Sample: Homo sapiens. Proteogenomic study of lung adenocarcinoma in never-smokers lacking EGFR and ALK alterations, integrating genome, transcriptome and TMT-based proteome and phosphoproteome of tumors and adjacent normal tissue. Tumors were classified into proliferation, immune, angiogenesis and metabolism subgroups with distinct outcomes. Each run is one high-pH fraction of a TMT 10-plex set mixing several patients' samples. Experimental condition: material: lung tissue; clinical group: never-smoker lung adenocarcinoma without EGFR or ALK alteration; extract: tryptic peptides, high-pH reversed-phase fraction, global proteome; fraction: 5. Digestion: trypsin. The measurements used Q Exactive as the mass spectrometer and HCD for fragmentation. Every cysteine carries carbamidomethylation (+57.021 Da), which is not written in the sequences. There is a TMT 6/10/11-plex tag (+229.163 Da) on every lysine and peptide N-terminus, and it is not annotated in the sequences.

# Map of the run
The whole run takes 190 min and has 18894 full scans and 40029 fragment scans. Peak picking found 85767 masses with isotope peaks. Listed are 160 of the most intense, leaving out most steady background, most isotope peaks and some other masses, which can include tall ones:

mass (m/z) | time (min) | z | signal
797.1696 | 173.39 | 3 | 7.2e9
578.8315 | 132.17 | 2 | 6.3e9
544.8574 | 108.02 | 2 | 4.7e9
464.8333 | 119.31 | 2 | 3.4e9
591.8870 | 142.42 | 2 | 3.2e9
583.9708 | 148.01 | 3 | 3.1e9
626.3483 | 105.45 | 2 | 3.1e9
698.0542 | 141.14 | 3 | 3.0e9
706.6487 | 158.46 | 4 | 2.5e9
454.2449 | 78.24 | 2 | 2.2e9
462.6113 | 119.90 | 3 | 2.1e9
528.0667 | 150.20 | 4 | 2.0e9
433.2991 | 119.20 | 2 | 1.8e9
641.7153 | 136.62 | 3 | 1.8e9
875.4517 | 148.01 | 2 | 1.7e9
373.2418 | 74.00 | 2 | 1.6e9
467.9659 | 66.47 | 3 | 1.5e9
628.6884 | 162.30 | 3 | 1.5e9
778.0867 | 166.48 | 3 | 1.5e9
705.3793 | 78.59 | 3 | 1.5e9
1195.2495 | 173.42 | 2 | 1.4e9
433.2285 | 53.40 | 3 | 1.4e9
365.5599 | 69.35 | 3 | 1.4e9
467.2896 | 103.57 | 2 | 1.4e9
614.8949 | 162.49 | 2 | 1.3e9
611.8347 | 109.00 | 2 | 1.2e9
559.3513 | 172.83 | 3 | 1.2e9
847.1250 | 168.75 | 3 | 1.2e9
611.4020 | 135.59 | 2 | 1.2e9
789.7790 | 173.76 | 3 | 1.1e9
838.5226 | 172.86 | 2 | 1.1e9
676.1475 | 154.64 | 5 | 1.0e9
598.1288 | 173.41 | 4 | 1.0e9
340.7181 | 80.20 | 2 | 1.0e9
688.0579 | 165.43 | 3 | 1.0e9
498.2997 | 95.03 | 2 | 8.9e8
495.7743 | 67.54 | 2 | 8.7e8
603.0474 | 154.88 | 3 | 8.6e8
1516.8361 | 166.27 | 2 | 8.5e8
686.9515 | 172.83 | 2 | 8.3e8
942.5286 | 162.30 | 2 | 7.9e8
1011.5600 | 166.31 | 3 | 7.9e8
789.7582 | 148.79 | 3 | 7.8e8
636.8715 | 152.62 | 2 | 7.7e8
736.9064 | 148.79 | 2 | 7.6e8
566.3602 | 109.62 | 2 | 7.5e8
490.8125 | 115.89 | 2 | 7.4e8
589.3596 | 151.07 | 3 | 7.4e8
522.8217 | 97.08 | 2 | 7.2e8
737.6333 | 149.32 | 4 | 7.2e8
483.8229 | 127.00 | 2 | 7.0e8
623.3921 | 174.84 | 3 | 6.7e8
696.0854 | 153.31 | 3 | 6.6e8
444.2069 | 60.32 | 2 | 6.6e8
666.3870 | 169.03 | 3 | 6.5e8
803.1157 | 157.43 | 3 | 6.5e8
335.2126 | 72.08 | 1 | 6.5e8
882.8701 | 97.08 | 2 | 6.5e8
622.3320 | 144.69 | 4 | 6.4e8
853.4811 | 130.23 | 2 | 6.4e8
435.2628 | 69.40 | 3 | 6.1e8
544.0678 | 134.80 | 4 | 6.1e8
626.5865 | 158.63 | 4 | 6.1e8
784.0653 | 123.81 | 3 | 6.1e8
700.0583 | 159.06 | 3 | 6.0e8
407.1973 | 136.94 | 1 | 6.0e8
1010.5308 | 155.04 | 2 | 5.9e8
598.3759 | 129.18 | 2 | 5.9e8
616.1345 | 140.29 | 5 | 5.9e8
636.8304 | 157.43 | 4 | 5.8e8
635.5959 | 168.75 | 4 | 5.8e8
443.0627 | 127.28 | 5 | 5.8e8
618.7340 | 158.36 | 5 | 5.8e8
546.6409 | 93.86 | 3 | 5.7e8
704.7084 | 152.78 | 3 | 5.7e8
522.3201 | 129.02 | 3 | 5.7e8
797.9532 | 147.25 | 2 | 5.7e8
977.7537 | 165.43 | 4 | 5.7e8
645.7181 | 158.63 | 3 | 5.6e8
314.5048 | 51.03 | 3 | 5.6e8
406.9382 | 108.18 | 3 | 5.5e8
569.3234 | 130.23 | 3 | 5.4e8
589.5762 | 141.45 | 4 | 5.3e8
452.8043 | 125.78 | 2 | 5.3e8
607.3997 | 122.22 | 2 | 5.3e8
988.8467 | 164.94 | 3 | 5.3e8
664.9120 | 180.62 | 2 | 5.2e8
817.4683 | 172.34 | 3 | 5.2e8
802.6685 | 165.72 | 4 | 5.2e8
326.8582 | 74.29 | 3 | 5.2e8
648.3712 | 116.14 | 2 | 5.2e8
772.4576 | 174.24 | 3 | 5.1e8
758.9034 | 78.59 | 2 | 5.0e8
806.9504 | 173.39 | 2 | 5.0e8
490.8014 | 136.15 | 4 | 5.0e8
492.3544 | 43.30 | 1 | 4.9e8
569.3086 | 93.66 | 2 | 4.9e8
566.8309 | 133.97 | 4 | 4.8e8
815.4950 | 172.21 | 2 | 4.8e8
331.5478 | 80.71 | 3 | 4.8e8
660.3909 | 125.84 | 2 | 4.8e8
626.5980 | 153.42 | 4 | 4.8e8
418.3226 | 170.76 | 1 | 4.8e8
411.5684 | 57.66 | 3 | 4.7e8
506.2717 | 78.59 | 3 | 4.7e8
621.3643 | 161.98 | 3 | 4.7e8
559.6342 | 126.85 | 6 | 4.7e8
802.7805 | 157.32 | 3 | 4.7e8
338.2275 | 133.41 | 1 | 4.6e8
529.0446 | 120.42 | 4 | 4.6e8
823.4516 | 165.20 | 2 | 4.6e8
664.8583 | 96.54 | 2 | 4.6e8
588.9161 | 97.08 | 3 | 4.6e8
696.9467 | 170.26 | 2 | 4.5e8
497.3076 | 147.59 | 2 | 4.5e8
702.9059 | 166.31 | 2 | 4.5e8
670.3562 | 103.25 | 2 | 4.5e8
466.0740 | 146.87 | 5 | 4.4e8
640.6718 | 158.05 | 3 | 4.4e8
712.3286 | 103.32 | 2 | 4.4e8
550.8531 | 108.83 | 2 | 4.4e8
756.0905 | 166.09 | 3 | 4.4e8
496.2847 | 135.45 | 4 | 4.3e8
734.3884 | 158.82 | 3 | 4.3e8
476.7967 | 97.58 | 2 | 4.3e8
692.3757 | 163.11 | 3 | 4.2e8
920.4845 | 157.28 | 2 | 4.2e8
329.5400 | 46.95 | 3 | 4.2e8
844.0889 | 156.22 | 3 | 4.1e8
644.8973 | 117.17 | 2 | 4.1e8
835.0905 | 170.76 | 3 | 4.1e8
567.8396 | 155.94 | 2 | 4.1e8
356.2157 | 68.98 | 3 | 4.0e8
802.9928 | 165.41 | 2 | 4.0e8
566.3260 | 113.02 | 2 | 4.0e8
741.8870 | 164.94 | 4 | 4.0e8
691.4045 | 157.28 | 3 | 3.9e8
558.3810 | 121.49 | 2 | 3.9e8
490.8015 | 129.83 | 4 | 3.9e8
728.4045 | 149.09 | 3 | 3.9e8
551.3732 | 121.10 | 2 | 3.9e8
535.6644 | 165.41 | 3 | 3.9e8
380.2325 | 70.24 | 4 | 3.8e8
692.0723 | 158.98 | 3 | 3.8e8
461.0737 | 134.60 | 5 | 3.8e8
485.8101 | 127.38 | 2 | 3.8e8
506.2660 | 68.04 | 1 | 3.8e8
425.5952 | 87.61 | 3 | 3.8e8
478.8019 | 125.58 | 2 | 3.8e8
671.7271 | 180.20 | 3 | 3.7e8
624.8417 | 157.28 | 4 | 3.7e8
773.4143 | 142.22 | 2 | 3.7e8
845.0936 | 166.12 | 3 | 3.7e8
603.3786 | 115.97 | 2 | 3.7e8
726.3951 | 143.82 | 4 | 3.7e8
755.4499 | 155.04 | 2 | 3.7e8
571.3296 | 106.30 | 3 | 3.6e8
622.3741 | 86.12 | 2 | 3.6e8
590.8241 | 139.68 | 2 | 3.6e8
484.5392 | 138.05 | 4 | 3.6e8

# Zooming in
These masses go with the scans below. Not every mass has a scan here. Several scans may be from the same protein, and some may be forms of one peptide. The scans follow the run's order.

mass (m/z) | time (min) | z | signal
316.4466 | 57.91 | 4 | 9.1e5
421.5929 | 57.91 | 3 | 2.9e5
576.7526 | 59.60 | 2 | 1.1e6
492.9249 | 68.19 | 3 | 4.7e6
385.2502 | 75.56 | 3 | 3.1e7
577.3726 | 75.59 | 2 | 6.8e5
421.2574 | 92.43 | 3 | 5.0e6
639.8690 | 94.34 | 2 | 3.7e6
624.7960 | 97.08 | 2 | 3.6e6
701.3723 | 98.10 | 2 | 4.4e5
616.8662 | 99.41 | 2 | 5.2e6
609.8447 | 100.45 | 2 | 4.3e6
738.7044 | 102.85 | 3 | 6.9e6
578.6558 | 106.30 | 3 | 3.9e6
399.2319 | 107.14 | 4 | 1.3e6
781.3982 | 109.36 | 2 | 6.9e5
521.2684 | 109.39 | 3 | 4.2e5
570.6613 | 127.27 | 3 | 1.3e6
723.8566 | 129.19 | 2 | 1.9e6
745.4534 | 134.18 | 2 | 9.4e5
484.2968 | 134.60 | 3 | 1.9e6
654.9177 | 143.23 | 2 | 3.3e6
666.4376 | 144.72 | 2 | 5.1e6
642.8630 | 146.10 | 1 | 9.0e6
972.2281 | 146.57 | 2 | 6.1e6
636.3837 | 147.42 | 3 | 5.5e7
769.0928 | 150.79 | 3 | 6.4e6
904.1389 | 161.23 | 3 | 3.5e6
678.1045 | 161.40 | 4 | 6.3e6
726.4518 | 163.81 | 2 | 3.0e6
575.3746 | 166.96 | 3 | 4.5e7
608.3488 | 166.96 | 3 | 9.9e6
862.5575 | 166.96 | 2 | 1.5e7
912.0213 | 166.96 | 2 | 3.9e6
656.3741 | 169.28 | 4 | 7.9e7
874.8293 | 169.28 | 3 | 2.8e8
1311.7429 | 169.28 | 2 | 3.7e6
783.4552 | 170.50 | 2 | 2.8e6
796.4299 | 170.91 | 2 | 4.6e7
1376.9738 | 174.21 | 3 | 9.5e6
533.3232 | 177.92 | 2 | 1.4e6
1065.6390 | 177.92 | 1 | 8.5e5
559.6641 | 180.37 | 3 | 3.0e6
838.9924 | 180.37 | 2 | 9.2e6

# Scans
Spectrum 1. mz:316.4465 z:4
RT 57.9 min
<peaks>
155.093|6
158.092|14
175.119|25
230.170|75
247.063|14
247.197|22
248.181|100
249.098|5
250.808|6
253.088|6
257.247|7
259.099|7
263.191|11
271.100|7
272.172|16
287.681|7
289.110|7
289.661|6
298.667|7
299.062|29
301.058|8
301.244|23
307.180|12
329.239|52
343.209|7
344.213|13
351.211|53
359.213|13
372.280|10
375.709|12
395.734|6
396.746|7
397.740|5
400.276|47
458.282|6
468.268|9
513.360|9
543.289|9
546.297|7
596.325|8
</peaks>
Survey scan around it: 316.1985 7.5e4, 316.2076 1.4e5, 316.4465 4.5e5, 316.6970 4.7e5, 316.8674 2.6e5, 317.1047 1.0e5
Sequences that fit: {"VALHQGRPR": "near certain"}
Source protein: Pre-mRNA-splicing factor SYF1 (XAB2, Q9HCS7)
Peak identities: y1-17 (158.092), y1 (175.119), cleaved tag (230.170), y6^3+ (250.808), y2 (272.172), y5-17^2+ (298.667), a1 (301.244), y5^2+ (307.180), b1 (329.239), a2 (372.280), y6^2+ (375.709), b2 (400.276), y4-17 (468.268), b3 (513.360), y5-17 (596.325)

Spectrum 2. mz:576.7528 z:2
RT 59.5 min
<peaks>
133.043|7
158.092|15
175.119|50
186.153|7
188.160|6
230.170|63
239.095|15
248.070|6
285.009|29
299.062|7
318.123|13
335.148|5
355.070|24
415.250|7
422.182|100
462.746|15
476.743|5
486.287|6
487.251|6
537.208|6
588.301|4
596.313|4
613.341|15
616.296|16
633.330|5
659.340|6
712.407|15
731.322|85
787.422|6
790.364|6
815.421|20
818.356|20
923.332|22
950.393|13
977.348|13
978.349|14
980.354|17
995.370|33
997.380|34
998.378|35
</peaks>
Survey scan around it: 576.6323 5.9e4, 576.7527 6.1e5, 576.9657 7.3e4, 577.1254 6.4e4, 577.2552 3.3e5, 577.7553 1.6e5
Sequences that fit: {"PCEDSCR": "near certain"}
Source protein: von Willebrand factor (VWF, P04275)
Peak identities: immonium C(cam) (133.043), y1-17 (158.092), y1 (175.119), cleaved tag (230.170), internal SC (248.070), y2-17 (318.123), y2 (335.148), y3 (422.182), b2 (487.251), y4 (537.208), a3 (588.301), b3 (616.296), b4 (731.322), a5 (790.364), b5 (818.356)

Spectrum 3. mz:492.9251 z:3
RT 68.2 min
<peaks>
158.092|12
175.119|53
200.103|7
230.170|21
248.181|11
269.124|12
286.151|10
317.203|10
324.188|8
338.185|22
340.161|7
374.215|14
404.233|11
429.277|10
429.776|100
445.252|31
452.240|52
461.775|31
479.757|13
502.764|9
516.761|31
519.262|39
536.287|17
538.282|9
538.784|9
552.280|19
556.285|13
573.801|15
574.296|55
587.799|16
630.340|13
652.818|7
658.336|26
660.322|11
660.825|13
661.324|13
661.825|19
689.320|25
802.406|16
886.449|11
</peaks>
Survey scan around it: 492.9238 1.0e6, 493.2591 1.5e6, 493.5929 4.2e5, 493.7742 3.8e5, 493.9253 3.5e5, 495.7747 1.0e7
Sequences that fit: {"SSDRLDEAAQR": "near certain"}
Source protein: Pre-mRNA-splicing factor SYF1 (XAB2, Q9HCS7)
Peak identities: y1-17 (158.092), y1 (175.119), internal AQ (200.103), cleaved tag (230.170), y2-17 (286.151), b1 (317.203), b4^2+ (338.185), y3 (374.215), b2 (404.233), y4 (445.252), b6^2+ (452.240), y8^2+ (479.757), b7^2+ (516.761), b3 (519.262), b8^2+ (552.280), y5-18 (556.285), y5 (574.296), b9^2+ (587.799), b4-17 (658.336), y6 (689.320), y7 (802.406), b6-17 (886.449)

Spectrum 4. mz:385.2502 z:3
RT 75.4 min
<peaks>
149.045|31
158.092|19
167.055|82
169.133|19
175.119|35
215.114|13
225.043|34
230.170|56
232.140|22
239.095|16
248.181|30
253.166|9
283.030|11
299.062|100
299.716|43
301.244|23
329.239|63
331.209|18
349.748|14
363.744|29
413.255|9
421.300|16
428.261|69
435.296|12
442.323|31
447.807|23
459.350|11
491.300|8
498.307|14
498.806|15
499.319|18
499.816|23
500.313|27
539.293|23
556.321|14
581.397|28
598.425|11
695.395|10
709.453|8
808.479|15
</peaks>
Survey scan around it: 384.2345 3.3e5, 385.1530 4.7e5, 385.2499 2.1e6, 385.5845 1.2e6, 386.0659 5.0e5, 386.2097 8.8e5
Sequences that fit: {"VIRQPVGR": "near certain"}
Source protein: Amine oxidase [flavin-containing] A (MAOA, P21397)
Peak identities: y1-17 (158.092), y1 (175.119), y2-17 (215.114), cleaved tag (230.170), y2 (232.140), b3^2+ (299.716), a1 (301.244), b1 (329.239), y3 (331.209), b4^2+ (363.744), y7^2+ (413.255), y4 (428.261), b2 (442.323), y5-17 (539.293), y5 (556.321), b3-17 (581.397), b3 (598.425), y6-17 (695.395), b4-17 (709.453), y7-17 (808.479)

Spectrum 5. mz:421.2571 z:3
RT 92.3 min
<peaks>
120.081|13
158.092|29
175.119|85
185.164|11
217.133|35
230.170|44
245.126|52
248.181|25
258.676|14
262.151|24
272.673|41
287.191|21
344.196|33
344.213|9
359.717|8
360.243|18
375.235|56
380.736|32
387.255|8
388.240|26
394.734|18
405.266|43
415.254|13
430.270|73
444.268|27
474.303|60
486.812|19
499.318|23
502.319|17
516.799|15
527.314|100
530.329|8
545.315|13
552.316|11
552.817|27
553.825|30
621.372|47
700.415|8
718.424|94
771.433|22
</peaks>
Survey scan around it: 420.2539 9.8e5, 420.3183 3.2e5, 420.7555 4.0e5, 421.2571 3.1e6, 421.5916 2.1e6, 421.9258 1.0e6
Sequences that fit: {"GTRPFVISR": "near certain"}
Source protein: Lysosomal alpha-glucosidase (GAA, P10253)
Peak identities: immonium F (120.081), y1-17 (158.092), y1 (175.119), cleaved tag (230.170), y2-17 (245.126), y2 (262.151), b3^2+ (272.673), b1 (287.191), internal PFV (344.196), y6^2+ (359.717), a2 (360.243), y3 (375.235), b2 (388.240), b5^2+ (394.734), precursor-18^3+ (415.254), b6^2+ (444.268), y4 (474.303), b3-17 (527.314), y5 (621.372), y6-18 (700.415), y6 (718.424), b5-17 (771.433)

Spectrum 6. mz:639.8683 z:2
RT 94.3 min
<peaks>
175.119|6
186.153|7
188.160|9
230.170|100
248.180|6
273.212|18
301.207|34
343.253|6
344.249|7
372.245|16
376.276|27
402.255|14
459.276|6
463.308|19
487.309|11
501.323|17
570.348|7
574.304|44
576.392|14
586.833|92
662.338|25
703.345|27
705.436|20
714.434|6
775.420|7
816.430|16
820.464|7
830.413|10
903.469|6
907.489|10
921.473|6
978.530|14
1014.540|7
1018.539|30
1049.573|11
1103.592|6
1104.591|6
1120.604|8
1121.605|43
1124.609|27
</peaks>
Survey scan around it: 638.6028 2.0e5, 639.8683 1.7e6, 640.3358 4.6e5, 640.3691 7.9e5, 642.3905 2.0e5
Sequences that fit: {"AASDELSK": "near certain"}
Source protein: Vinculin (VCL, P18206)
Peak identities: cleaved tag (230.170), a1 (273.212), b1 (301.207), a2 (344.249), b2 (372.245), y1 (376.276), b3 (459.276), y2 (463.308), b4 (574.304), y3 (576.392), b5 (703.345), y4 (705.436), b6 (816.430), y5 (820.464), b7 (903.469), y6 (907.489), y7 (978.530)

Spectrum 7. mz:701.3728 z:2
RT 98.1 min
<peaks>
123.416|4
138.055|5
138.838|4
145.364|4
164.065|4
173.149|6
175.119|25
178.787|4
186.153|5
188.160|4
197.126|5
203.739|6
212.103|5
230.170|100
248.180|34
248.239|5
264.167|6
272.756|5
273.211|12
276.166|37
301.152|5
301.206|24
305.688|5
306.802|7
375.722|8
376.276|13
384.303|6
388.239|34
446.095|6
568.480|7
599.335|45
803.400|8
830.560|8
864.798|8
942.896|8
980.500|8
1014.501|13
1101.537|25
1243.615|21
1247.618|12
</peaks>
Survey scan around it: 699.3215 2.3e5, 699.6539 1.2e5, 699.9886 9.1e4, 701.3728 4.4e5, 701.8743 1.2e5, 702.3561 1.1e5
Sequences that fit: {"ASPNPVAMETR": "likely"}
Source protein: Histone deacetylase complex subunit SAP130 (SAP130, Q9H0E3), if the peptide is right
Peak identities: y1 (175.119), internal PN (212.103), cleaved tag (230.170), a1 (273.211), y2 (276.166), b1 (301.206), b2 (388.239), b4 (599.335), y7 (803.400), b8-17 (980.500), y9 (1014.501), y10 (1101.537)

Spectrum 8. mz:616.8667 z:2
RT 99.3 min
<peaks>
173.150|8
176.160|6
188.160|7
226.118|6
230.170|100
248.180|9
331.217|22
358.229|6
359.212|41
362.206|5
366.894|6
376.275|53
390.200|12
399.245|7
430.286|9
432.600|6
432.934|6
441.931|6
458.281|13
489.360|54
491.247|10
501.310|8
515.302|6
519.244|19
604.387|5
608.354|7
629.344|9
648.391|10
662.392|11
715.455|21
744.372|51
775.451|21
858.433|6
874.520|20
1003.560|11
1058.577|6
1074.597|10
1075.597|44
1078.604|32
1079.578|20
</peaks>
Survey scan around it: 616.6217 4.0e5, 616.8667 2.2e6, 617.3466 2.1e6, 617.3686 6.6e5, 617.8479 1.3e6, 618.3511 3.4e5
Sequences that fit: {"EVGNDLK": "near certain"}
Source protein: RAD50-interacting protein 1 (RINT1, Q6NUQ1)
Peak identities: cleaved tag (230.170), a1 (331.217), b1 (359.212), y1 (376.275), a2 (430.286), b2 (458.281), y2 (489.360), b3 (515.302), y3 (604.387), precursor-17^2+ (608.354), b4 (629.344), b5 (744.372), y5 (775.451), y6 (874.520)

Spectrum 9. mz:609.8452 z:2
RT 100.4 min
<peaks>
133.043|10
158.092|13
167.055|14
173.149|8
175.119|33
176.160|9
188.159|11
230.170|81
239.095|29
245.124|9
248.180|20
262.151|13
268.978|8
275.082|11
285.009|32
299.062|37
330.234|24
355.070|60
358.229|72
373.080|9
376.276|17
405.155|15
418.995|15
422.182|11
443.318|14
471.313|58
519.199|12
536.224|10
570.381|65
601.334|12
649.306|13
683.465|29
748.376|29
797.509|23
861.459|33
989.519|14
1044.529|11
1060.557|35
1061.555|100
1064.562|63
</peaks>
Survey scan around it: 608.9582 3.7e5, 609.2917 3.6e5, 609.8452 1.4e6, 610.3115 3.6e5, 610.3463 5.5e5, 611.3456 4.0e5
Sequences that fit: {"QIVLNCSR": "near certain"}
Source protein: Protein HID1 (HID1, Q8IV36)
Peak identities: immonium C(cam) (133.043), y1-17 (158.092), y1 (175.119), cleaved tag (230.170), y2-17 (245.124), y2 (262.151), internal NC (275.082), a1 (330.234), b1 (358.229), y3-17 (405.155), y3 (422.182), a2 (443.318), b2 (471.313), y4-17 (519.199), y4 (536.224), b3 (570.381), precursor-17^2+ (601.334), y5 (649.306), b4 (683.465), y6 (748.376), b5 (797.509), y7 (861.459)

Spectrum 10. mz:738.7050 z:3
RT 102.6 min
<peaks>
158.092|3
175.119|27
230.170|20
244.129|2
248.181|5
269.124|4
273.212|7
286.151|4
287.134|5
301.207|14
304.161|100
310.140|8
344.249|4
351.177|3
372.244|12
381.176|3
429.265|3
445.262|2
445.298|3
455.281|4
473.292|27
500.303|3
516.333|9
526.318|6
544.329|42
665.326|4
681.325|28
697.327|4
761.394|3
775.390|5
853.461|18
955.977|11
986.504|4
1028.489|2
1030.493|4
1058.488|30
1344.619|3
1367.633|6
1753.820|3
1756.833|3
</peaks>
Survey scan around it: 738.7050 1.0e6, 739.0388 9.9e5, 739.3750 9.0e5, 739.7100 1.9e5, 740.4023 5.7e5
Sequences that fit: {"AATAPPDAPNREEVFDER": "very likely"}
Source protein: Vinculin (VCL, P18206)
Peak identities: y1-17 (158.092), y1 (175.119), cleaved tag (230.170), internal ATA (244.129), a1 (273.212), y2-18 (286.151), y2-17 (287.134), b1 (301.207), y2 (304.161), internal PPD (310.140), a2 (344.249), b2 (372.244), internal APPD (381.176), a3 (445.298), b3-18 (455.281), b3 (473.292), a4 (516.333), b4-18 (526.318), b4 (544.329), y5 (665.326), y11^2+ (681.325), b13^2+ (775.390), b7 (853.461), b16^2+ (955.977), y11-17 (1344.619)

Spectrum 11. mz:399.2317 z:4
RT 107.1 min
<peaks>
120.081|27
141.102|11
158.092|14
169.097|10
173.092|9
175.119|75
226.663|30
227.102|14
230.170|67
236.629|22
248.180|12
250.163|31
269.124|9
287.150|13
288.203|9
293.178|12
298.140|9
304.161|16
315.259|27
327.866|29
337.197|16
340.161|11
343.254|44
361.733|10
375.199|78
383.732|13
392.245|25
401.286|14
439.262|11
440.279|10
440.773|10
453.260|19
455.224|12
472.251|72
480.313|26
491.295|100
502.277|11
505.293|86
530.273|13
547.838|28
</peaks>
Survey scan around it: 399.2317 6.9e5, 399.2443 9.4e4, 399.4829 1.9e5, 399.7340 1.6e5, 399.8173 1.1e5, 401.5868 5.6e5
Sequences that fit: {"IHFRPELPAER": "near certain"}
Source protein: Amine oxidase [flavin-containing] A (MAOA, P21397)
Peak identities: immonium F (120.081), internal PA-28 (141.102), y1-17 (158.092), internal PA (169.097), y1 (175.119), internal PE (227.102), cleaved tag (230.170), y4^2+ (236.629), internal PAE (298.140), y2 (304.161), a1 (315.259), b6^3+ (337.197), b1 (343.254), y3 (375.199), b4-17^2+ (383.732), b4^2+ (392.245), b5^2+ (440.773), y4-17 (455.224), y4 (472.251), b2 (480.313), b6^2+ (505.293), internal FRPE (530.273)

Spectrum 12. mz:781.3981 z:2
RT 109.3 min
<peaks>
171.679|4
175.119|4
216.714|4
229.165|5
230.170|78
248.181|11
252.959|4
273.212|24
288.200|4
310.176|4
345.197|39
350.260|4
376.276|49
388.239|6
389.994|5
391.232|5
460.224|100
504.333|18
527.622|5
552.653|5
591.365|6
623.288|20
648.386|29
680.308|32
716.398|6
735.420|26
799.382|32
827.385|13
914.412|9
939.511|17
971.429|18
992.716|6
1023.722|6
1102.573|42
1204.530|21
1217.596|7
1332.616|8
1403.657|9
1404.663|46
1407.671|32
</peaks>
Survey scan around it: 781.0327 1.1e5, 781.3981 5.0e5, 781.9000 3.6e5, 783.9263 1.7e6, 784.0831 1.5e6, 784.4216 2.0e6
Sequences that fit: {"DDYGFSGSQK": "near certain"}
Source protein: Serine/threonine-protein kinase WNK1 (WNK1, Q9H4A3)
Peak identities: cleaved tag (230.170), b1 (345.197), y1 (376.276), b2 (460.224), y2 (504.333), y3 (591.365), b3 (623.288), y4 (648.386), b4 (680.308), y5 (735.420), a5 (799.382), b5 (827.385), b6 (914.412), y7 (939.511), b7 (971.429), y8 (1102.573), y9 (1217.596)

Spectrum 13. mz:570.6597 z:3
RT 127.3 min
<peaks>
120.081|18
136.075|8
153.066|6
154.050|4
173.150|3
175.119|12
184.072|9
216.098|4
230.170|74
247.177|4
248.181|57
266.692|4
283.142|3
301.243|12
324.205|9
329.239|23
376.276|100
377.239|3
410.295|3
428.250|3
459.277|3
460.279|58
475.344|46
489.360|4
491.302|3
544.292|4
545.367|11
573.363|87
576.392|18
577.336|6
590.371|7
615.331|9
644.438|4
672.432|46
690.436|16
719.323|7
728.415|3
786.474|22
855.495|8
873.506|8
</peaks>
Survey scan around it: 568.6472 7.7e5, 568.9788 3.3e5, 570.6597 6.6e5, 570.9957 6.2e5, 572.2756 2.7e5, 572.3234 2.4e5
Sequences that fit: {"VMLVNSM(ox)NTVK": "near certain"}
Source protein: Vinculin (VCL, P18206)
Peak identities: internal NT (216.098), cleaved tag (230.170), a1 (301.243), b1 (329.239), y1 (376.276), b2 (460.279), y2 (475.344), a3 (545.367), b3 (573.363), y3 (576.392), a4 (644.438), b4 (672.432), y4 (690.436), b5 (786.474), b6-18 (855.495), b6 (873.506)

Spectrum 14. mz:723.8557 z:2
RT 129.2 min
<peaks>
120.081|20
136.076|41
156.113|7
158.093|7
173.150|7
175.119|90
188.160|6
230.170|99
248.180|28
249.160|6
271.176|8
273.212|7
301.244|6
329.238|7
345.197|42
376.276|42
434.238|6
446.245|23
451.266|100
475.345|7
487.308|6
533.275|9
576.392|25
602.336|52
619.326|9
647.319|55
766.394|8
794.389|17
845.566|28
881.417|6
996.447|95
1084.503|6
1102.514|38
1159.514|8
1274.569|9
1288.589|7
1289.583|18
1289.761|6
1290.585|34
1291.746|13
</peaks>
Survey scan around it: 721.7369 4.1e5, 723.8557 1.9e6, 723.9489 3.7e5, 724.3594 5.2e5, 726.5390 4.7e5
Sequences that fit: {"DTSNFSDYIR": "near certain"}
Source protein: Ubiquitin-like modifier-activating enzyme 1 (UBA1, P22314)
Peak identities: immonium F (120.081), immonium Y (136.076), y1-17 (158.093), y1 (175.119), cleaved tag (230.170), y2-17 (271.176), b1 (345.197), y3-17 (434.238), b2 (446.245), y3 (451.266), b3 (533.275), a4 (619.326), b4 (647.319), a5 (766.394), b5 (794.389), b6 (881.417), b7 (996.447), y9-18 (1084.503), y9 (1102.514), b8 (1159.514)

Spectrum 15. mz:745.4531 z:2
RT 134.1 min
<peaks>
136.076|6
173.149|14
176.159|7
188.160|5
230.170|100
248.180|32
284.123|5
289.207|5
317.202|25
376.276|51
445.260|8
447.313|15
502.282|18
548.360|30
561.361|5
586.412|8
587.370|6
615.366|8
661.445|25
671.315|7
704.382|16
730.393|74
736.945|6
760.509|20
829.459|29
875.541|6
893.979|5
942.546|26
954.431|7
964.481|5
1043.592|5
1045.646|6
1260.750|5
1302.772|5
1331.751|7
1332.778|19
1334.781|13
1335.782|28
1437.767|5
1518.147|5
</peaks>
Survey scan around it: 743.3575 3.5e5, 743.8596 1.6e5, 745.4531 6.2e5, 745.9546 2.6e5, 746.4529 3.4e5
Sequences that fit: {"SQGLDVLTAK": "near certain"}
Source protein: Vinculin (VCL, P18206)
Peak identities: cleaved tag (230.170), a1 (289.207), b1 (317.202), y1 (376.276), b2 (445.260), y2 (447.313), b3 (502.282), y3 (548.360), a4 (587.370), b4 (615.366), y4 (661.445), b5 (730.393), precursor-17^2+ (736.945), y5 (760.509), b6 (829.459), y6 (875.541), b7 (942.546), b8 (1043.592), y8 (1045.646)

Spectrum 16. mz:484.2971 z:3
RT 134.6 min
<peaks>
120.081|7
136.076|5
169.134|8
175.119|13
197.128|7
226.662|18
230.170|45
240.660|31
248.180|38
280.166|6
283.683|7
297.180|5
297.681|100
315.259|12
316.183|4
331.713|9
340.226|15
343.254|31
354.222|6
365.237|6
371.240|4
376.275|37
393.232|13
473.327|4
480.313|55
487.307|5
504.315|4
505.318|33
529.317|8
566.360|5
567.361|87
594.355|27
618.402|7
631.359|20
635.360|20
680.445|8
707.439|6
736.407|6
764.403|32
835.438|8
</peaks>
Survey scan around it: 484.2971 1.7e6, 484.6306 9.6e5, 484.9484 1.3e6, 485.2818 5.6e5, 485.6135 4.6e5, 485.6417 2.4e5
Sequences that fit: {"IHNLIPVM(ox)LR": "near certain"}
Source protein: Atypical kinase COQ8A, mitochondrial (COQ8A, Q8NI60)
Peak identities: internal PV-28 (169.134), y1 (175.119), internal PV (197.128), cleaved tag (230.170), b2^2+ (240.660), b3^2+ (297.681), a1 (315.259), y5^2+ (316.183), b1 (343.254), b4^2+ (354.222), y3-64 (371.240), b2 (480.313), a3 (566.360), y5-64 (567.361), b3 (594.355), y5 (631.359), y6-64 (680.445), b4 (707.439)

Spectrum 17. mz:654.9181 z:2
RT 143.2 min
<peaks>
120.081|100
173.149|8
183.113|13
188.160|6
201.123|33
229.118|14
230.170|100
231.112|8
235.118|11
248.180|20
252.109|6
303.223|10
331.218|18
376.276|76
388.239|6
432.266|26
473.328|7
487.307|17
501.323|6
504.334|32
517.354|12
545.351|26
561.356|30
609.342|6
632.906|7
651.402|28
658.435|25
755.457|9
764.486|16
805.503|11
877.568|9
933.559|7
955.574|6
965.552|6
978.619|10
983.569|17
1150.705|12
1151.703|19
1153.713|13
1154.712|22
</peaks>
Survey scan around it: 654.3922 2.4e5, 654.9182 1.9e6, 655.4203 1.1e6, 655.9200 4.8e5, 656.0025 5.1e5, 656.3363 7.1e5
Sequences that fit: {"TTLLFQK": "near certain"}
Source protein: Proto-oncogene c-Rel (REL, Q04864)
Peak identities: immonium F (120.081), cleaved tag (230.170), a1 (303.223), b1 (331.218), y1 (376.276), b2 (432.266), y2-17 (487.307), y2 (504.334), a3 (517.354), b3 (545.351), y3 (651.402), b4 (658.435), y4 (764.486), b5 (805.503), y5 (877.568), b6 (933.559), y6 (978.619)

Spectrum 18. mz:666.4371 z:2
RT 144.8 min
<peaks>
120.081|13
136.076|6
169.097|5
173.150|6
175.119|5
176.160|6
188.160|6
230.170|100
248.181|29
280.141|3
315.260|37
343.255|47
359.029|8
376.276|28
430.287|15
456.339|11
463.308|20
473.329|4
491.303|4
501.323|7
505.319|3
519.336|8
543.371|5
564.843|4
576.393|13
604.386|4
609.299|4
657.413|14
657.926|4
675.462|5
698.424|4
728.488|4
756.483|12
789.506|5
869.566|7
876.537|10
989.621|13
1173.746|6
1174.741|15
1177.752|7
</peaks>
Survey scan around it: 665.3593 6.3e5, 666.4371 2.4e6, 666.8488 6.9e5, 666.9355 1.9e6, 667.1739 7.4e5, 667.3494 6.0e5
Sequences that fit: {"ILSNVISK": "near certain"}
Source protein: C-myc promoter-binding protein (DENND4A, Q7Z401)
Peak identities: cleaved tag (230.170), a1 (315.260), b1 (343.255), y1 (376.276), b2 (456.339), y2 (463.308), b3 (543.371), y3 (576.393), b4 (657.413), precursor-17^2+ (657.926), y4 (675.462), a5 (728.488), b5 (756.483), y5 (789.506), b6 (869.566), y6 (876.537), y7 (989.621)

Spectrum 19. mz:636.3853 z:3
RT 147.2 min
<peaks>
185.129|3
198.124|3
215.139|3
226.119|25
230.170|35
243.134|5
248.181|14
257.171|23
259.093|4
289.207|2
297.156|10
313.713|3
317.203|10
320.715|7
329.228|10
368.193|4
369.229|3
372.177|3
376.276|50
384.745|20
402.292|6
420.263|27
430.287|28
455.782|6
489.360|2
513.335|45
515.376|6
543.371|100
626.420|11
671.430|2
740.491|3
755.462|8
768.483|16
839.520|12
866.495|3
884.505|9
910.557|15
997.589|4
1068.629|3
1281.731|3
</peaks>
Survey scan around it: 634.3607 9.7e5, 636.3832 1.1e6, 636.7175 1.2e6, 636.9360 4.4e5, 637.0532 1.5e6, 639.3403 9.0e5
Sequences that fit: {"SILPQAALEEIHK": "near certain"}
Source protein: Short-chain dehydrogenase/reductase 3 (DHRS3, O75911)
Peak identities: internal AL (185.129), internal PQ-28 (198.124), internal LE-28 (215.139), internal PQ (226.119), cleaved tag (230.170), internal LE (243.134), y2^2+ (257.171), internal EE (259.093), a1 (289.207), internal PQA (297.156), y3^2+ (313.713), b1 (317.203), internal PQAA (368.193), y4-18^2+ (369.229), internal LEE (372.177), y1 (376.276), a2 (402.292), b2 (430.287), y2 (513.335), a3 (515.376), b3 (543.371), y3 (626.420), a5 (740.491), y4 (755.462), b5 (768.483), b6 (839.520), y5-18 (866.495), y5 (884.505), b7 (910.557), y6 (997.589), y7 (1068.629), b10 (1281.731)

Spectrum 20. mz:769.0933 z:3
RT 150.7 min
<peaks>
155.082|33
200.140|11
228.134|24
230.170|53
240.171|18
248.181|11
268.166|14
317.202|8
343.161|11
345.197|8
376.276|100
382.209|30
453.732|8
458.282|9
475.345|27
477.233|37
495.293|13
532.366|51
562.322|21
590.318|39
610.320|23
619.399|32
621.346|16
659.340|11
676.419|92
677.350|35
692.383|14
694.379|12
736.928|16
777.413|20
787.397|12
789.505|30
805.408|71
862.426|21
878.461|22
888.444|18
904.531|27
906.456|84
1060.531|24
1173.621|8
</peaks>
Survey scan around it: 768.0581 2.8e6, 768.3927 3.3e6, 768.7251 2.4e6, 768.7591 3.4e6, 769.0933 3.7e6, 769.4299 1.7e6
Sequences that fit: {"SCISQTPGINLDLGSGVK isolated at M+1": "near certain"}
Source protein: X antigen family member 1 (XAGE1A, Q9HD64)
Peak identities: internal PG (155.082), internal IN-28 (200.140), internal IN (228.134), cleaved tag (230.170), internal PGI (268.166), b1 (317.202), internal NLD (343.161), y1 (376.276), internal PGIN (382.209), y2 (475.345), b2 (477.233), internal PGINL (495.293), y3 (532.366), a3 (562.322), b3 (590.318), internal PGINLD (610.320), y4 (619.399), b4-18 (659.340), y5 (676.419), b4 (677.350), a5 (777.413), b5-18 (787.397), y6 (789.505), b5 (805.408), a6 (878.461), b6-18 (888.444), y7 (904.531), b6 (906.456), b8 (1060.531), b9 (1173.621)

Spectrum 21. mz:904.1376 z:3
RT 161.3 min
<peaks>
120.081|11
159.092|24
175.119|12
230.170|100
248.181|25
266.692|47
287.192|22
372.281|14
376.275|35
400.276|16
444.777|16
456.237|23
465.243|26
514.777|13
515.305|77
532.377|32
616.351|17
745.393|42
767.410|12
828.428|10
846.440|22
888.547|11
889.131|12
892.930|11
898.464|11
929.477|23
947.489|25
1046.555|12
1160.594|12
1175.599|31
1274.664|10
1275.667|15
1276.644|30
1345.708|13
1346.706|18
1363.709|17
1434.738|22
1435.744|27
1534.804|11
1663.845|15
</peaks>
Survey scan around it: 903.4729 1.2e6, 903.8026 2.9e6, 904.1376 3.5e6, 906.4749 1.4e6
Sequences that fit: {"GLDTETTVEVAWCELQDRK isolated at M+2": "near certain"}
Source protein: Serine/threonine-protein kinase WNK1 (WNK1, Q9H4A3)
Peak identities: immonium W (159.092), cleaved tag (230.170), y2^2+ (266.692), b1 (287.192), a2 (372.281), y1 (376.275), b2 (400.276), y5^2+ (444.777), b3 (515.305), y2 (532.377), b4 (616.351), b5 (745.393), y10^2+ (767.410), b6-18 (828.428), b6 (846.440), y5 (888.547), b7-18 (929.477), b7 (947.489), b8 (1046.555), y7-17 (1160.594), b9 (1175.599), b10 (1274.664), b10 isotope (1275.667), b11 (1345.708), b11 isotope (1346.706), y8 (1363.709), y9 (1434.738), y9 isotope (1435.744)

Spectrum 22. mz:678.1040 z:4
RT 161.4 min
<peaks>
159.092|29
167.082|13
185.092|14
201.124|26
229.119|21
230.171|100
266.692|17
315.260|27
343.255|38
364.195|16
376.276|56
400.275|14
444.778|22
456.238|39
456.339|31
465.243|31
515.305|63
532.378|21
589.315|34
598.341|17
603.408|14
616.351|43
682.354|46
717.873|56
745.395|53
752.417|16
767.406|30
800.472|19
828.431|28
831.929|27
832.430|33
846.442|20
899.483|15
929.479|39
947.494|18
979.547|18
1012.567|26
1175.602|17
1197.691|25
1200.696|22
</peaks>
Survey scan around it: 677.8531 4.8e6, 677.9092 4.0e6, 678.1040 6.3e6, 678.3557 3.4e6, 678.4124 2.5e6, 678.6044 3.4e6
Sequences that fit: {"GLDTETTVEVAWCELQDRK isolated at M+1": "near certain"}
Source protein: Serine/threonine-protein kinase WNK1 (WNK1, Q9H4A3)
Peak identities: immonium W (159.092), internal TV (201.124), internal LD (229.119), cleaved tag (230.171), y2^2+ (266.692), y1 (376.276), b2 (400.275), y5^2+ (444.778), b3 (515.305), y2 (532.378), y7^2+ (589.315), b4-18 (598.341), b4 (616.351), y8^2+ (682.354), y9^2+ (717.873), b5 (745.395), y10^2+ (767.406), b6-18 (828.431), y11^2+ (831.929), y11^2+ isotope (832.430), b6 (846.442), b7-18 (929.479), b7 (947.494), b9 (1175.602)

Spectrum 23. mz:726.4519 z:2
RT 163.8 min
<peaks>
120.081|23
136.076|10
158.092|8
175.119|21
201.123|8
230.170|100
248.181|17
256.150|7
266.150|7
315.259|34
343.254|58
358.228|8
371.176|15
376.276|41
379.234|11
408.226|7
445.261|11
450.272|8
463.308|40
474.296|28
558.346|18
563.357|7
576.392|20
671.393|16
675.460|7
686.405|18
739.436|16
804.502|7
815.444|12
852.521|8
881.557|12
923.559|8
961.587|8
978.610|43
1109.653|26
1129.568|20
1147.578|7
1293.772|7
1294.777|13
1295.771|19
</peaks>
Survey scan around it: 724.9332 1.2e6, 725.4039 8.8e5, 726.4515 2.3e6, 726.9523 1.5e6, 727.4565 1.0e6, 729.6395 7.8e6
Sequences that fit: {"IMPPALALQLR": "near certain"}
Source protein: Sushi repeat-containing protein SRPX (SRPX, P78539)
Peak identities: y1-17 (158.092), y1 (175.119), cleaved tag (230.170), internal PPA (266.150), a1 (315.259), b1 (343.254), internal PPAL (379.234), internal PPALA (450.272), b2 (474.296), internal PPALAL (563.357), b5 (739.436), b6 (852.521), y8 (881.557), b7 (923.559), y9-17 (961.587), y9 (978.610), y10 (1109.653)

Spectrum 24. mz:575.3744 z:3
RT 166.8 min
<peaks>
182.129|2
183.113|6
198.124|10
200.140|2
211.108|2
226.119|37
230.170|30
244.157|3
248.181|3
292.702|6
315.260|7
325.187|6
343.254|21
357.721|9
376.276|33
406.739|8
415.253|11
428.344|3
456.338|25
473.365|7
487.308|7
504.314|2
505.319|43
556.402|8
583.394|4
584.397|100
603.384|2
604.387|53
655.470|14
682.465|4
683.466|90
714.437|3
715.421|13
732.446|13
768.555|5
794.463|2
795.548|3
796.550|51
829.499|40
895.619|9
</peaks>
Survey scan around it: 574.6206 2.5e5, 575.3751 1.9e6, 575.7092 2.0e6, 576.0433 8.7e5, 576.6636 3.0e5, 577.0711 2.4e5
Sequences that fit: {"LLQVLVPQVEK": "near certain"}
Source protein: Protein HID1 (HID1, Q8IV36)
Peak identities: internal PQ-28 (198.124), internal PQ (226.119), cleaved tag (230.170), y2-18^2+ (244.157), a1 (315.260), internal VPQ (325.187), b1 (343.254), y4-18^2+ (357.721), y1 (376.276), y5-17^2+ (406.739), y5^2+ (415.253), a2 (428.344), b2 (456.338), y2-18 (487.308), y2 (505.319), a3 (556.402), b3 (584.397), y3 (604.387), a4 (655.470), b4 (683.466), y4-18 (714.437), y4-17 (715.421), y4 (732.446), a5 (768.555), b5 (796.550), y5 (829.499), b6 (895.619)

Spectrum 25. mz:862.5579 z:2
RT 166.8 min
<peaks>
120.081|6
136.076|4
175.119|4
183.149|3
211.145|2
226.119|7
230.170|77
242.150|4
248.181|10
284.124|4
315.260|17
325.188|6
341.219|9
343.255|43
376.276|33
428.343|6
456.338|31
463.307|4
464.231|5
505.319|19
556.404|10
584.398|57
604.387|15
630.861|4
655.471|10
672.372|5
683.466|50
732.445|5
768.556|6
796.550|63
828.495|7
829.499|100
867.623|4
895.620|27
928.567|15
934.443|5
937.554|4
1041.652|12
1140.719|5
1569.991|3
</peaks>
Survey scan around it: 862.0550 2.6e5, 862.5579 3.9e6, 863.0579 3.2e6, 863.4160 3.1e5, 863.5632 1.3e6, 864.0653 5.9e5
Same neutral mass as scan 24, in a different charge state and at about the same time. The peaks in common include that scan's b4, b5, b6, y1, y2, y3, y4 and y5.
Sequences that fit: {"LLQVLVPQVEK": "near certain"}
Source protein: Protein HID1 (HID1, Q8IV36)
Peak identities: internal PQ (226.119), cleaved tag (230.170), internal LQ (242.150), a1 (315.260), internal VPQ (325.188), internal LQV (341.219), b1 (343.255), y1 (376.276), a2 (428.343), b2 (456.338), y2 (505.319), a3 (556.404), b3 (584.398), y3 (604.387), a4 (655.471), b4 (683.466), y4 (732.445), a5 (768.556), b5 (796.550), y5 (829.499), a6 (867.623), b6 (895.620), y6 (928.567), y7 (1041.652), y8 (1140.719)

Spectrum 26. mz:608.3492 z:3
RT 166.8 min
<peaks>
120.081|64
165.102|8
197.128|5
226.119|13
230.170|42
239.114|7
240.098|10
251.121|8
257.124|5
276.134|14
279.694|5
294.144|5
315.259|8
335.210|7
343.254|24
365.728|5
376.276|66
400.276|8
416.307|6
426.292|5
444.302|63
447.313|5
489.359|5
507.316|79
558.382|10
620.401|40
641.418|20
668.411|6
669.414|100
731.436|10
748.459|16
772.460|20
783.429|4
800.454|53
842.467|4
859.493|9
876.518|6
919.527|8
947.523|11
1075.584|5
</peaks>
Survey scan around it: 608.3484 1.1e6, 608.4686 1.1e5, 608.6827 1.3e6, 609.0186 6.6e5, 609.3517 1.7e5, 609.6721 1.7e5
Sequences that fit: {"LTPQMFQQLMK": "near certain"}
Source protein: Eukaryotic translation initiation factor 4 gamma 1 (EIF4G1, Q04637)
Peak identities: immonium F (120.081), internal PQ (226.119), cleaved tag (230.170), internal QQ (257.124), internal FQ (276.134), a1 (315.259), b1 (343.254), y1 (376.276), a2 (416.307), b2-18 (426.292), b2 (444.302), y2 (507.316), y3 (620.401), a4 (641.418), b4 (669.414), y4-17 (731.436), y4 (748.459), a5 (772.460), b5-17 (783.429), b5 (800.454), y5-17 (859.493), y5 (876.518), a6 (919.527), b6 (947.523), b7 (1075.584)

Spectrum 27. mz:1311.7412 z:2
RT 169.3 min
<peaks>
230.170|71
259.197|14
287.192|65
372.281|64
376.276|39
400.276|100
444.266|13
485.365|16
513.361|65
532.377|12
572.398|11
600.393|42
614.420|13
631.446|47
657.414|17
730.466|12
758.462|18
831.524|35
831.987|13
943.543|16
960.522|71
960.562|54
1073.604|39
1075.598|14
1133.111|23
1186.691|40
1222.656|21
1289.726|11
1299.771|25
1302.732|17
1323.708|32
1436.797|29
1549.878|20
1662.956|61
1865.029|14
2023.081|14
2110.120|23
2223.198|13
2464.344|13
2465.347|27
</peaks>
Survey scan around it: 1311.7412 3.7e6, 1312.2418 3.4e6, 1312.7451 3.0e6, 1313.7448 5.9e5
Sequences that fit: {"GILSGTSDLLLTFDEAEVRK": "near certain"}
Source protein: Vinculin (VCL, P18206)
Peak identities: cleaved tag (230.170), a1 (259.197), b1 (287.192), a2 (372.281), y1 (376.276), b2 (400.276), a3 (485.365), b3 (513.361), y2 (532.377), a4 (572.398), b4 (600.393), y3-17 (614.420), y3 (631.446), b5 (657.414), a6 (730.466), b6 (758.462), y5 (831.524), y12^2+ (831.987), y6-17 (943.543), b8 (960.522), y6 (960.562), b9 (1073.604), y7 (1075.598), b10 (1186.691), y8 (1222.656), b11 (1299.771), precursor-18^2+ (1302.732), y9 (1323.708), y10 (1436.797), y11 (1549.878), y12 (1662.956), y14 (1865.029), y16 (2023.081), y17 (2110.120), y18 (2223.198)

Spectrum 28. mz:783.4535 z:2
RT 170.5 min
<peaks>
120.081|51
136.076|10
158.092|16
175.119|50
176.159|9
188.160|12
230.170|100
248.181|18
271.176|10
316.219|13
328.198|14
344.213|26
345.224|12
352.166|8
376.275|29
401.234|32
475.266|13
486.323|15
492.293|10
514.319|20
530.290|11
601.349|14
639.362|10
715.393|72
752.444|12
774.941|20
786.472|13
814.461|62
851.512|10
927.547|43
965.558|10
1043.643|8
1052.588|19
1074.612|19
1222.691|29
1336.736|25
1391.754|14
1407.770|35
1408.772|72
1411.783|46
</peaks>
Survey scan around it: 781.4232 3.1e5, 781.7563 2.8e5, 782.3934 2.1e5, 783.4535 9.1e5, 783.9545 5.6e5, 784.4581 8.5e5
Sequences that fit: {"NGLSNVLFFGLR": "near certain"}
Source protein: Mitochondrial nicotinamide adenine dinucleotide transporter SLC25A51 (SLC25A51, Q9H1U9) (or a close relative)
Peak identities: immonium F (120.081), y1-17 (158.092), y1 (175.119), cleaved tag (230.170), y2-17 (271.176), a1 (316.219), y3-17 (328.198), b1 (344.213), y3 (345.224), internal FFG (352.166), b2 (401.234), y4-17 (475.266), a3 (486.323), y4 (492.293), b3 (514.319), b4 (601.349), y5 (639.362), b5 (715.393), y6 (752.444), precursor-17^2+ (774.941), a6 (786.472), b6 (814.461), y7 (851.512), b7 (927.547), y8 (965.558), y9 (1052.588), b8 (1074.612), y11 (1222.691)

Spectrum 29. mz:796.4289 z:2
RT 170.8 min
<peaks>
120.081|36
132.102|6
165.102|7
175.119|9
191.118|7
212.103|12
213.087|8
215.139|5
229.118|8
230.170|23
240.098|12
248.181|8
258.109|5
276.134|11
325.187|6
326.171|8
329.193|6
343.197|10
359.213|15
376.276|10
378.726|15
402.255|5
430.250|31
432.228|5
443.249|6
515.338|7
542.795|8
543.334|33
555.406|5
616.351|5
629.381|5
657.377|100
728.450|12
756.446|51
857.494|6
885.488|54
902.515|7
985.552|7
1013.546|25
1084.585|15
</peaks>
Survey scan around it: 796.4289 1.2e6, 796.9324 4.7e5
Sequences that fit: {"EAINVEQAFQTI": "near certain"}
Source protein: Ras-related protein Rab-7a (RAB7A, P51149)
Peak identities: immonium F (120.081), y1 (132.102), y2-18 (215.139), internal VE (229.118), cleaved tag (230.170), internal EQ-18 (240.098), internal EQ (258.109), internal FQ (276.134), y3-18 (343.197), b1 (359.213), a2 (402.255), b2 (430.250), a3 (515.338), b3 (543.334), a4 (629.381), b4 (657.377), a5 (728.450), b5 (756.446), a6 (857.494), b6 (885.488), a7 (985.552), b7 (1013.546), b8 (1084.585)

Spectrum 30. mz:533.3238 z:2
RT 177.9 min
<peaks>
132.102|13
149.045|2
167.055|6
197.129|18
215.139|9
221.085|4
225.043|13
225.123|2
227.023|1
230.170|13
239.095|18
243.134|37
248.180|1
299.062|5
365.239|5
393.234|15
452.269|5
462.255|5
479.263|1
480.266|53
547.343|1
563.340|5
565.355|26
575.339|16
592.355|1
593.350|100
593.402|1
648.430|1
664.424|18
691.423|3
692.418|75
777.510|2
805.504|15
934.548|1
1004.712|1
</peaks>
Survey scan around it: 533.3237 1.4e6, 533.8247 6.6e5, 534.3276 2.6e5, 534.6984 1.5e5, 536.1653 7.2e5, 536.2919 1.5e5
Sequences that fit: {"YSLVLEL": "near certain"}
Source protein: Adipocyte plasma membrane-associated protein (APMAP, Q9HDC9)
Peak identities: y1 (132.102), cleaved tag (230.170), y2-18 (243.134), a1 (365.239), b1 (393.234), a2 (452.269), b2-18 (462.255), b2 (480.266), a3 (565.355), b3-18 (575.339), b3 (593.350), a4 (664.424), b4 (692.418), a5 (777.510), b5 (805.504), b6 (934.548)

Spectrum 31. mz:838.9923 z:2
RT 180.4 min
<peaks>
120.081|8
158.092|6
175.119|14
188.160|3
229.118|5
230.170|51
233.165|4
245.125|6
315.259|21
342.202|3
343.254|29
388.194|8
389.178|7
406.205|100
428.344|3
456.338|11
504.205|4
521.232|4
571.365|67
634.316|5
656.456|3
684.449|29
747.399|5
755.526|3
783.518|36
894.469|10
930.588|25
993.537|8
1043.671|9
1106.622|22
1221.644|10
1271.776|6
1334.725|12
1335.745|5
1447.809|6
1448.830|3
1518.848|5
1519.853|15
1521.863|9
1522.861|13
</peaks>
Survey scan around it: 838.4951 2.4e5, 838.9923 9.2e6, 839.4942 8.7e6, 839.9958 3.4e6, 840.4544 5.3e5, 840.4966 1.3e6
Sequences that fit: {"LLDLVFLLDGSSR": "near certain"}
Source protein: von Willebrand factor (VWF, P04275)
Peak identities: immonium F (120.081), y1-17 (158.092), y1 (175.119), internal LD (229.118), cleaved tag (230.170), y2-17 (245.125), a1 (315.259), internal LDL (342.202), b1 (343.254), y4-18 (388.194), y4-17 (389.178), y4 (406.205), a2 (428.344), b2 (456.338), y5-17 (504.205), y5 (521.232), b3 (571.365), y6 (634.316), a4 (656.456), b4 (684.449), y7 (747.399), a5 (755.526), b5 (783.518), y8 (894.469), b6 (930.588), y9 (993.537), b7 (1043.671), y10 (1106.622), y11 (1221.644), b9 (1271.776), y12 (1334.725)

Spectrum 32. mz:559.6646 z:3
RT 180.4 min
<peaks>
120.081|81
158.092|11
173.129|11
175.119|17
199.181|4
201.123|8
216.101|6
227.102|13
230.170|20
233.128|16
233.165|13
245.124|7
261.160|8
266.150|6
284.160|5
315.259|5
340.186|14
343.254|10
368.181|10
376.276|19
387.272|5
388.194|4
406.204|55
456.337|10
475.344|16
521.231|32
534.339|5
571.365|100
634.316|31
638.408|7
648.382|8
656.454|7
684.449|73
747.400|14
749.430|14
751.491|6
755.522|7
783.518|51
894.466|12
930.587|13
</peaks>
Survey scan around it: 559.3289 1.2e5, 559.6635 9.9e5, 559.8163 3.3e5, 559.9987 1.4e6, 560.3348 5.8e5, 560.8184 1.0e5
The same neutral mass as scan 31, at another charge and at about the same time. Shared peaks include scan 31's b5, b6, y1, y4, y5, y6, y7 and y8.
Sequences that fit: {"LLDLVFLLDGSSR": "near certain"}
Source protein: von Willebrand factor (VWF, P04275)
Peak identities: immonium F (120.081), y1-17 (158.092), y1 (175.119), cleaved tag (230.170), internal FL-28 (233.165), y2-17 (245.124), internal FL (261.160), a1 (315.259), b1 (343.254), y4-18 (388.194), y4 (406.204), b2 (456.337), y5 (521.231), b3 (571.365), y6 (634.316), a4 (656.454), b4 (684.449), y7 (747.400), a5 (755.522), b5 (783.518), y8 (894.466), b6 (930.587)

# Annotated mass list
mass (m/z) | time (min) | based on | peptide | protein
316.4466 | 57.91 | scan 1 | VALHQGRPR | XAB2
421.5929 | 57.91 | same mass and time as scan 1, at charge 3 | VALHQGRPR | XAB2
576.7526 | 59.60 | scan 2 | PCEDSCR | VWF
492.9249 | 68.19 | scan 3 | SSDRLDEAAQR | XAB2
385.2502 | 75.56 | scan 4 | VIRQPVGR | MAOA
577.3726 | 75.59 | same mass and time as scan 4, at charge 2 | VIRQPVGR | MAOA
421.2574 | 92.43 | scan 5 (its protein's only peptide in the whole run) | GTRPFVISR | GAA (rests on one peptide)
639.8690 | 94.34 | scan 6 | AASDELSK | VCL
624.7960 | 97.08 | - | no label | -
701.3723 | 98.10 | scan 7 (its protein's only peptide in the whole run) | ASPNPVAMETR (uncertain) | SAP130, if the peptide is right (rests on one peptide)
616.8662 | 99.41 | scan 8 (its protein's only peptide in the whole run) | EVGNDLK | RINT1 (rests on one peptide)
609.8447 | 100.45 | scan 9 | QIVLNCSR | HID1
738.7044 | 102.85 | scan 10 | AATAPPDAPNREEVFDER | VCL
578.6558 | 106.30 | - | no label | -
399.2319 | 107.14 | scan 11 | IHFRPELPAER | MAOA
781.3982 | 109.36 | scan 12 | DDYGFSGSQK | WNK1
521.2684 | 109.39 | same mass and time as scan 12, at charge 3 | DDYGFSGSQK | WNK1
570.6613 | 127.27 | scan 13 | VMLVNSM(ox)NTVK | VCL
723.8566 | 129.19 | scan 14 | DTSNFSDYIR | UBA1
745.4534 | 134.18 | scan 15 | SQGLDVLTAK | VCL
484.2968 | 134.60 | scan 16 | IHNLIPVM(ox)LR | COQ8A
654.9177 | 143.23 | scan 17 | TTLLFQK | REL
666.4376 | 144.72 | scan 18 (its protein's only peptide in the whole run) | ILSNVISK | DENND4A (rests on one peptide)
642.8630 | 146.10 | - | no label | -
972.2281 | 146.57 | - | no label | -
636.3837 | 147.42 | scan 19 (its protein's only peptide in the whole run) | SILPQAALEEIHK | DHRS3 (rests on one peptide)
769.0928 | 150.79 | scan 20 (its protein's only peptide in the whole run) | SCISQTPGINLDLGSGVK isolated at M+1 | XAGE1A (rests on one peptide)
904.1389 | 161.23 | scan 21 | GLDTETTVEVAWCELQDRK isolated at M+2 | WNK1
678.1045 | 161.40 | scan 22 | GLDTETTVEVAWCELQDRK isolated at M+1 | WNK1
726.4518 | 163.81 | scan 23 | IMPPALALQLR | SRPX
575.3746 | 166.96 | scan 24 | LLQVLVPQVEK | HID1
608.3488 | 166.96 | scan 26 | LTPQMFQQLMK | EIF4G1
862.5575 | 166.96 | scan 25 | LLQVLVPQVEK | HID1
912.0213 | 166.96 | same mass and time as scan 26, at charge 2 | LTPQMFQQLMK | EIF4G1
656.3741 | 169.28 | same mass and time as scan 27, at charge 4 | GILSGTSDLLLTFDEAEVRK | VCL
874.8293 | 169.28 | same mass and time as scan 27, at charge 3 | GILSGTSDLLLTFDEAEVRK | VCL
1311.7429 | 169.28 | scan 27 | GILSGTSDLLLTFDEAEVRK | VCL
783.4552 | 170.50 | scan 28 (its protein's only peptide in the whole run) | NGLSNVLFFGLR | SLC25A51 (or a close relative) (rests on one peptide)
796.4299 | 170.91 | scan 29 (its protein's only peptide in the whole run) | EAINVEQAFQTI | RAB7A (rests on one peptide)
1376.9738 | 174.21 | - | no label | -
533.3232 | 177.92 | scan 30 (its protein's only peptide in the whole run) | YSLVLEL | APMAP (rests on one peptide)
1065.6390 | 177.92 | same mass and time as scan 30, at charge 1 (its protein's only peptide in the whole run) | YSLVLEL | APMAP (rests on one peptide)
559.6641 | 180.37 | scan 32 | LLDLVFLLDGSSR | VWF
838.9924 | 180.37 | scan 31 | LLDLVFLLDGSSR | VWF

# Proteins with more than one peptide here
- Scans 1 and 3: 2 peptides of Pre-mRNA-splicing factor SYF1 (XAB2, Q9HCS7). These scans cover residues 189-199 and 364-372 of its 855 residues.
- Scans 2, 31 and 32: 2 peptides of von Willebrand factor (VWF, P04275). These scans cover residues 1275-1287 and 2472-2478 of its 2813 residues.
- Scans 4 and 11: 2 peptides of Amine oxidase [flavin-containing] A (MAOA, P21397). These scans cover residues 281-291 and 422-429 of its 527 residues.
- Scans 6, 10, 13, 15 and 27: 5 peptides of Vinculin (VCL, P18206). These scans cover residues 114-133, 189-199, 357-366, 612-629 and 785-792 of its 1134 residues.
- Scans 9, 24 and 25: 2 peptides of Protein HID1 (HID1, Q8IV36). These scans cover residues 92-99 and 700-710 of its 788 residues.
- Scans 12, 21 and 22: 2 peptides of Serine/threonine-protein kinase WNK1 (WNK1, Q9H4A3). These scans cover residues 238-256 and 1213-1222 of its 2382 residues.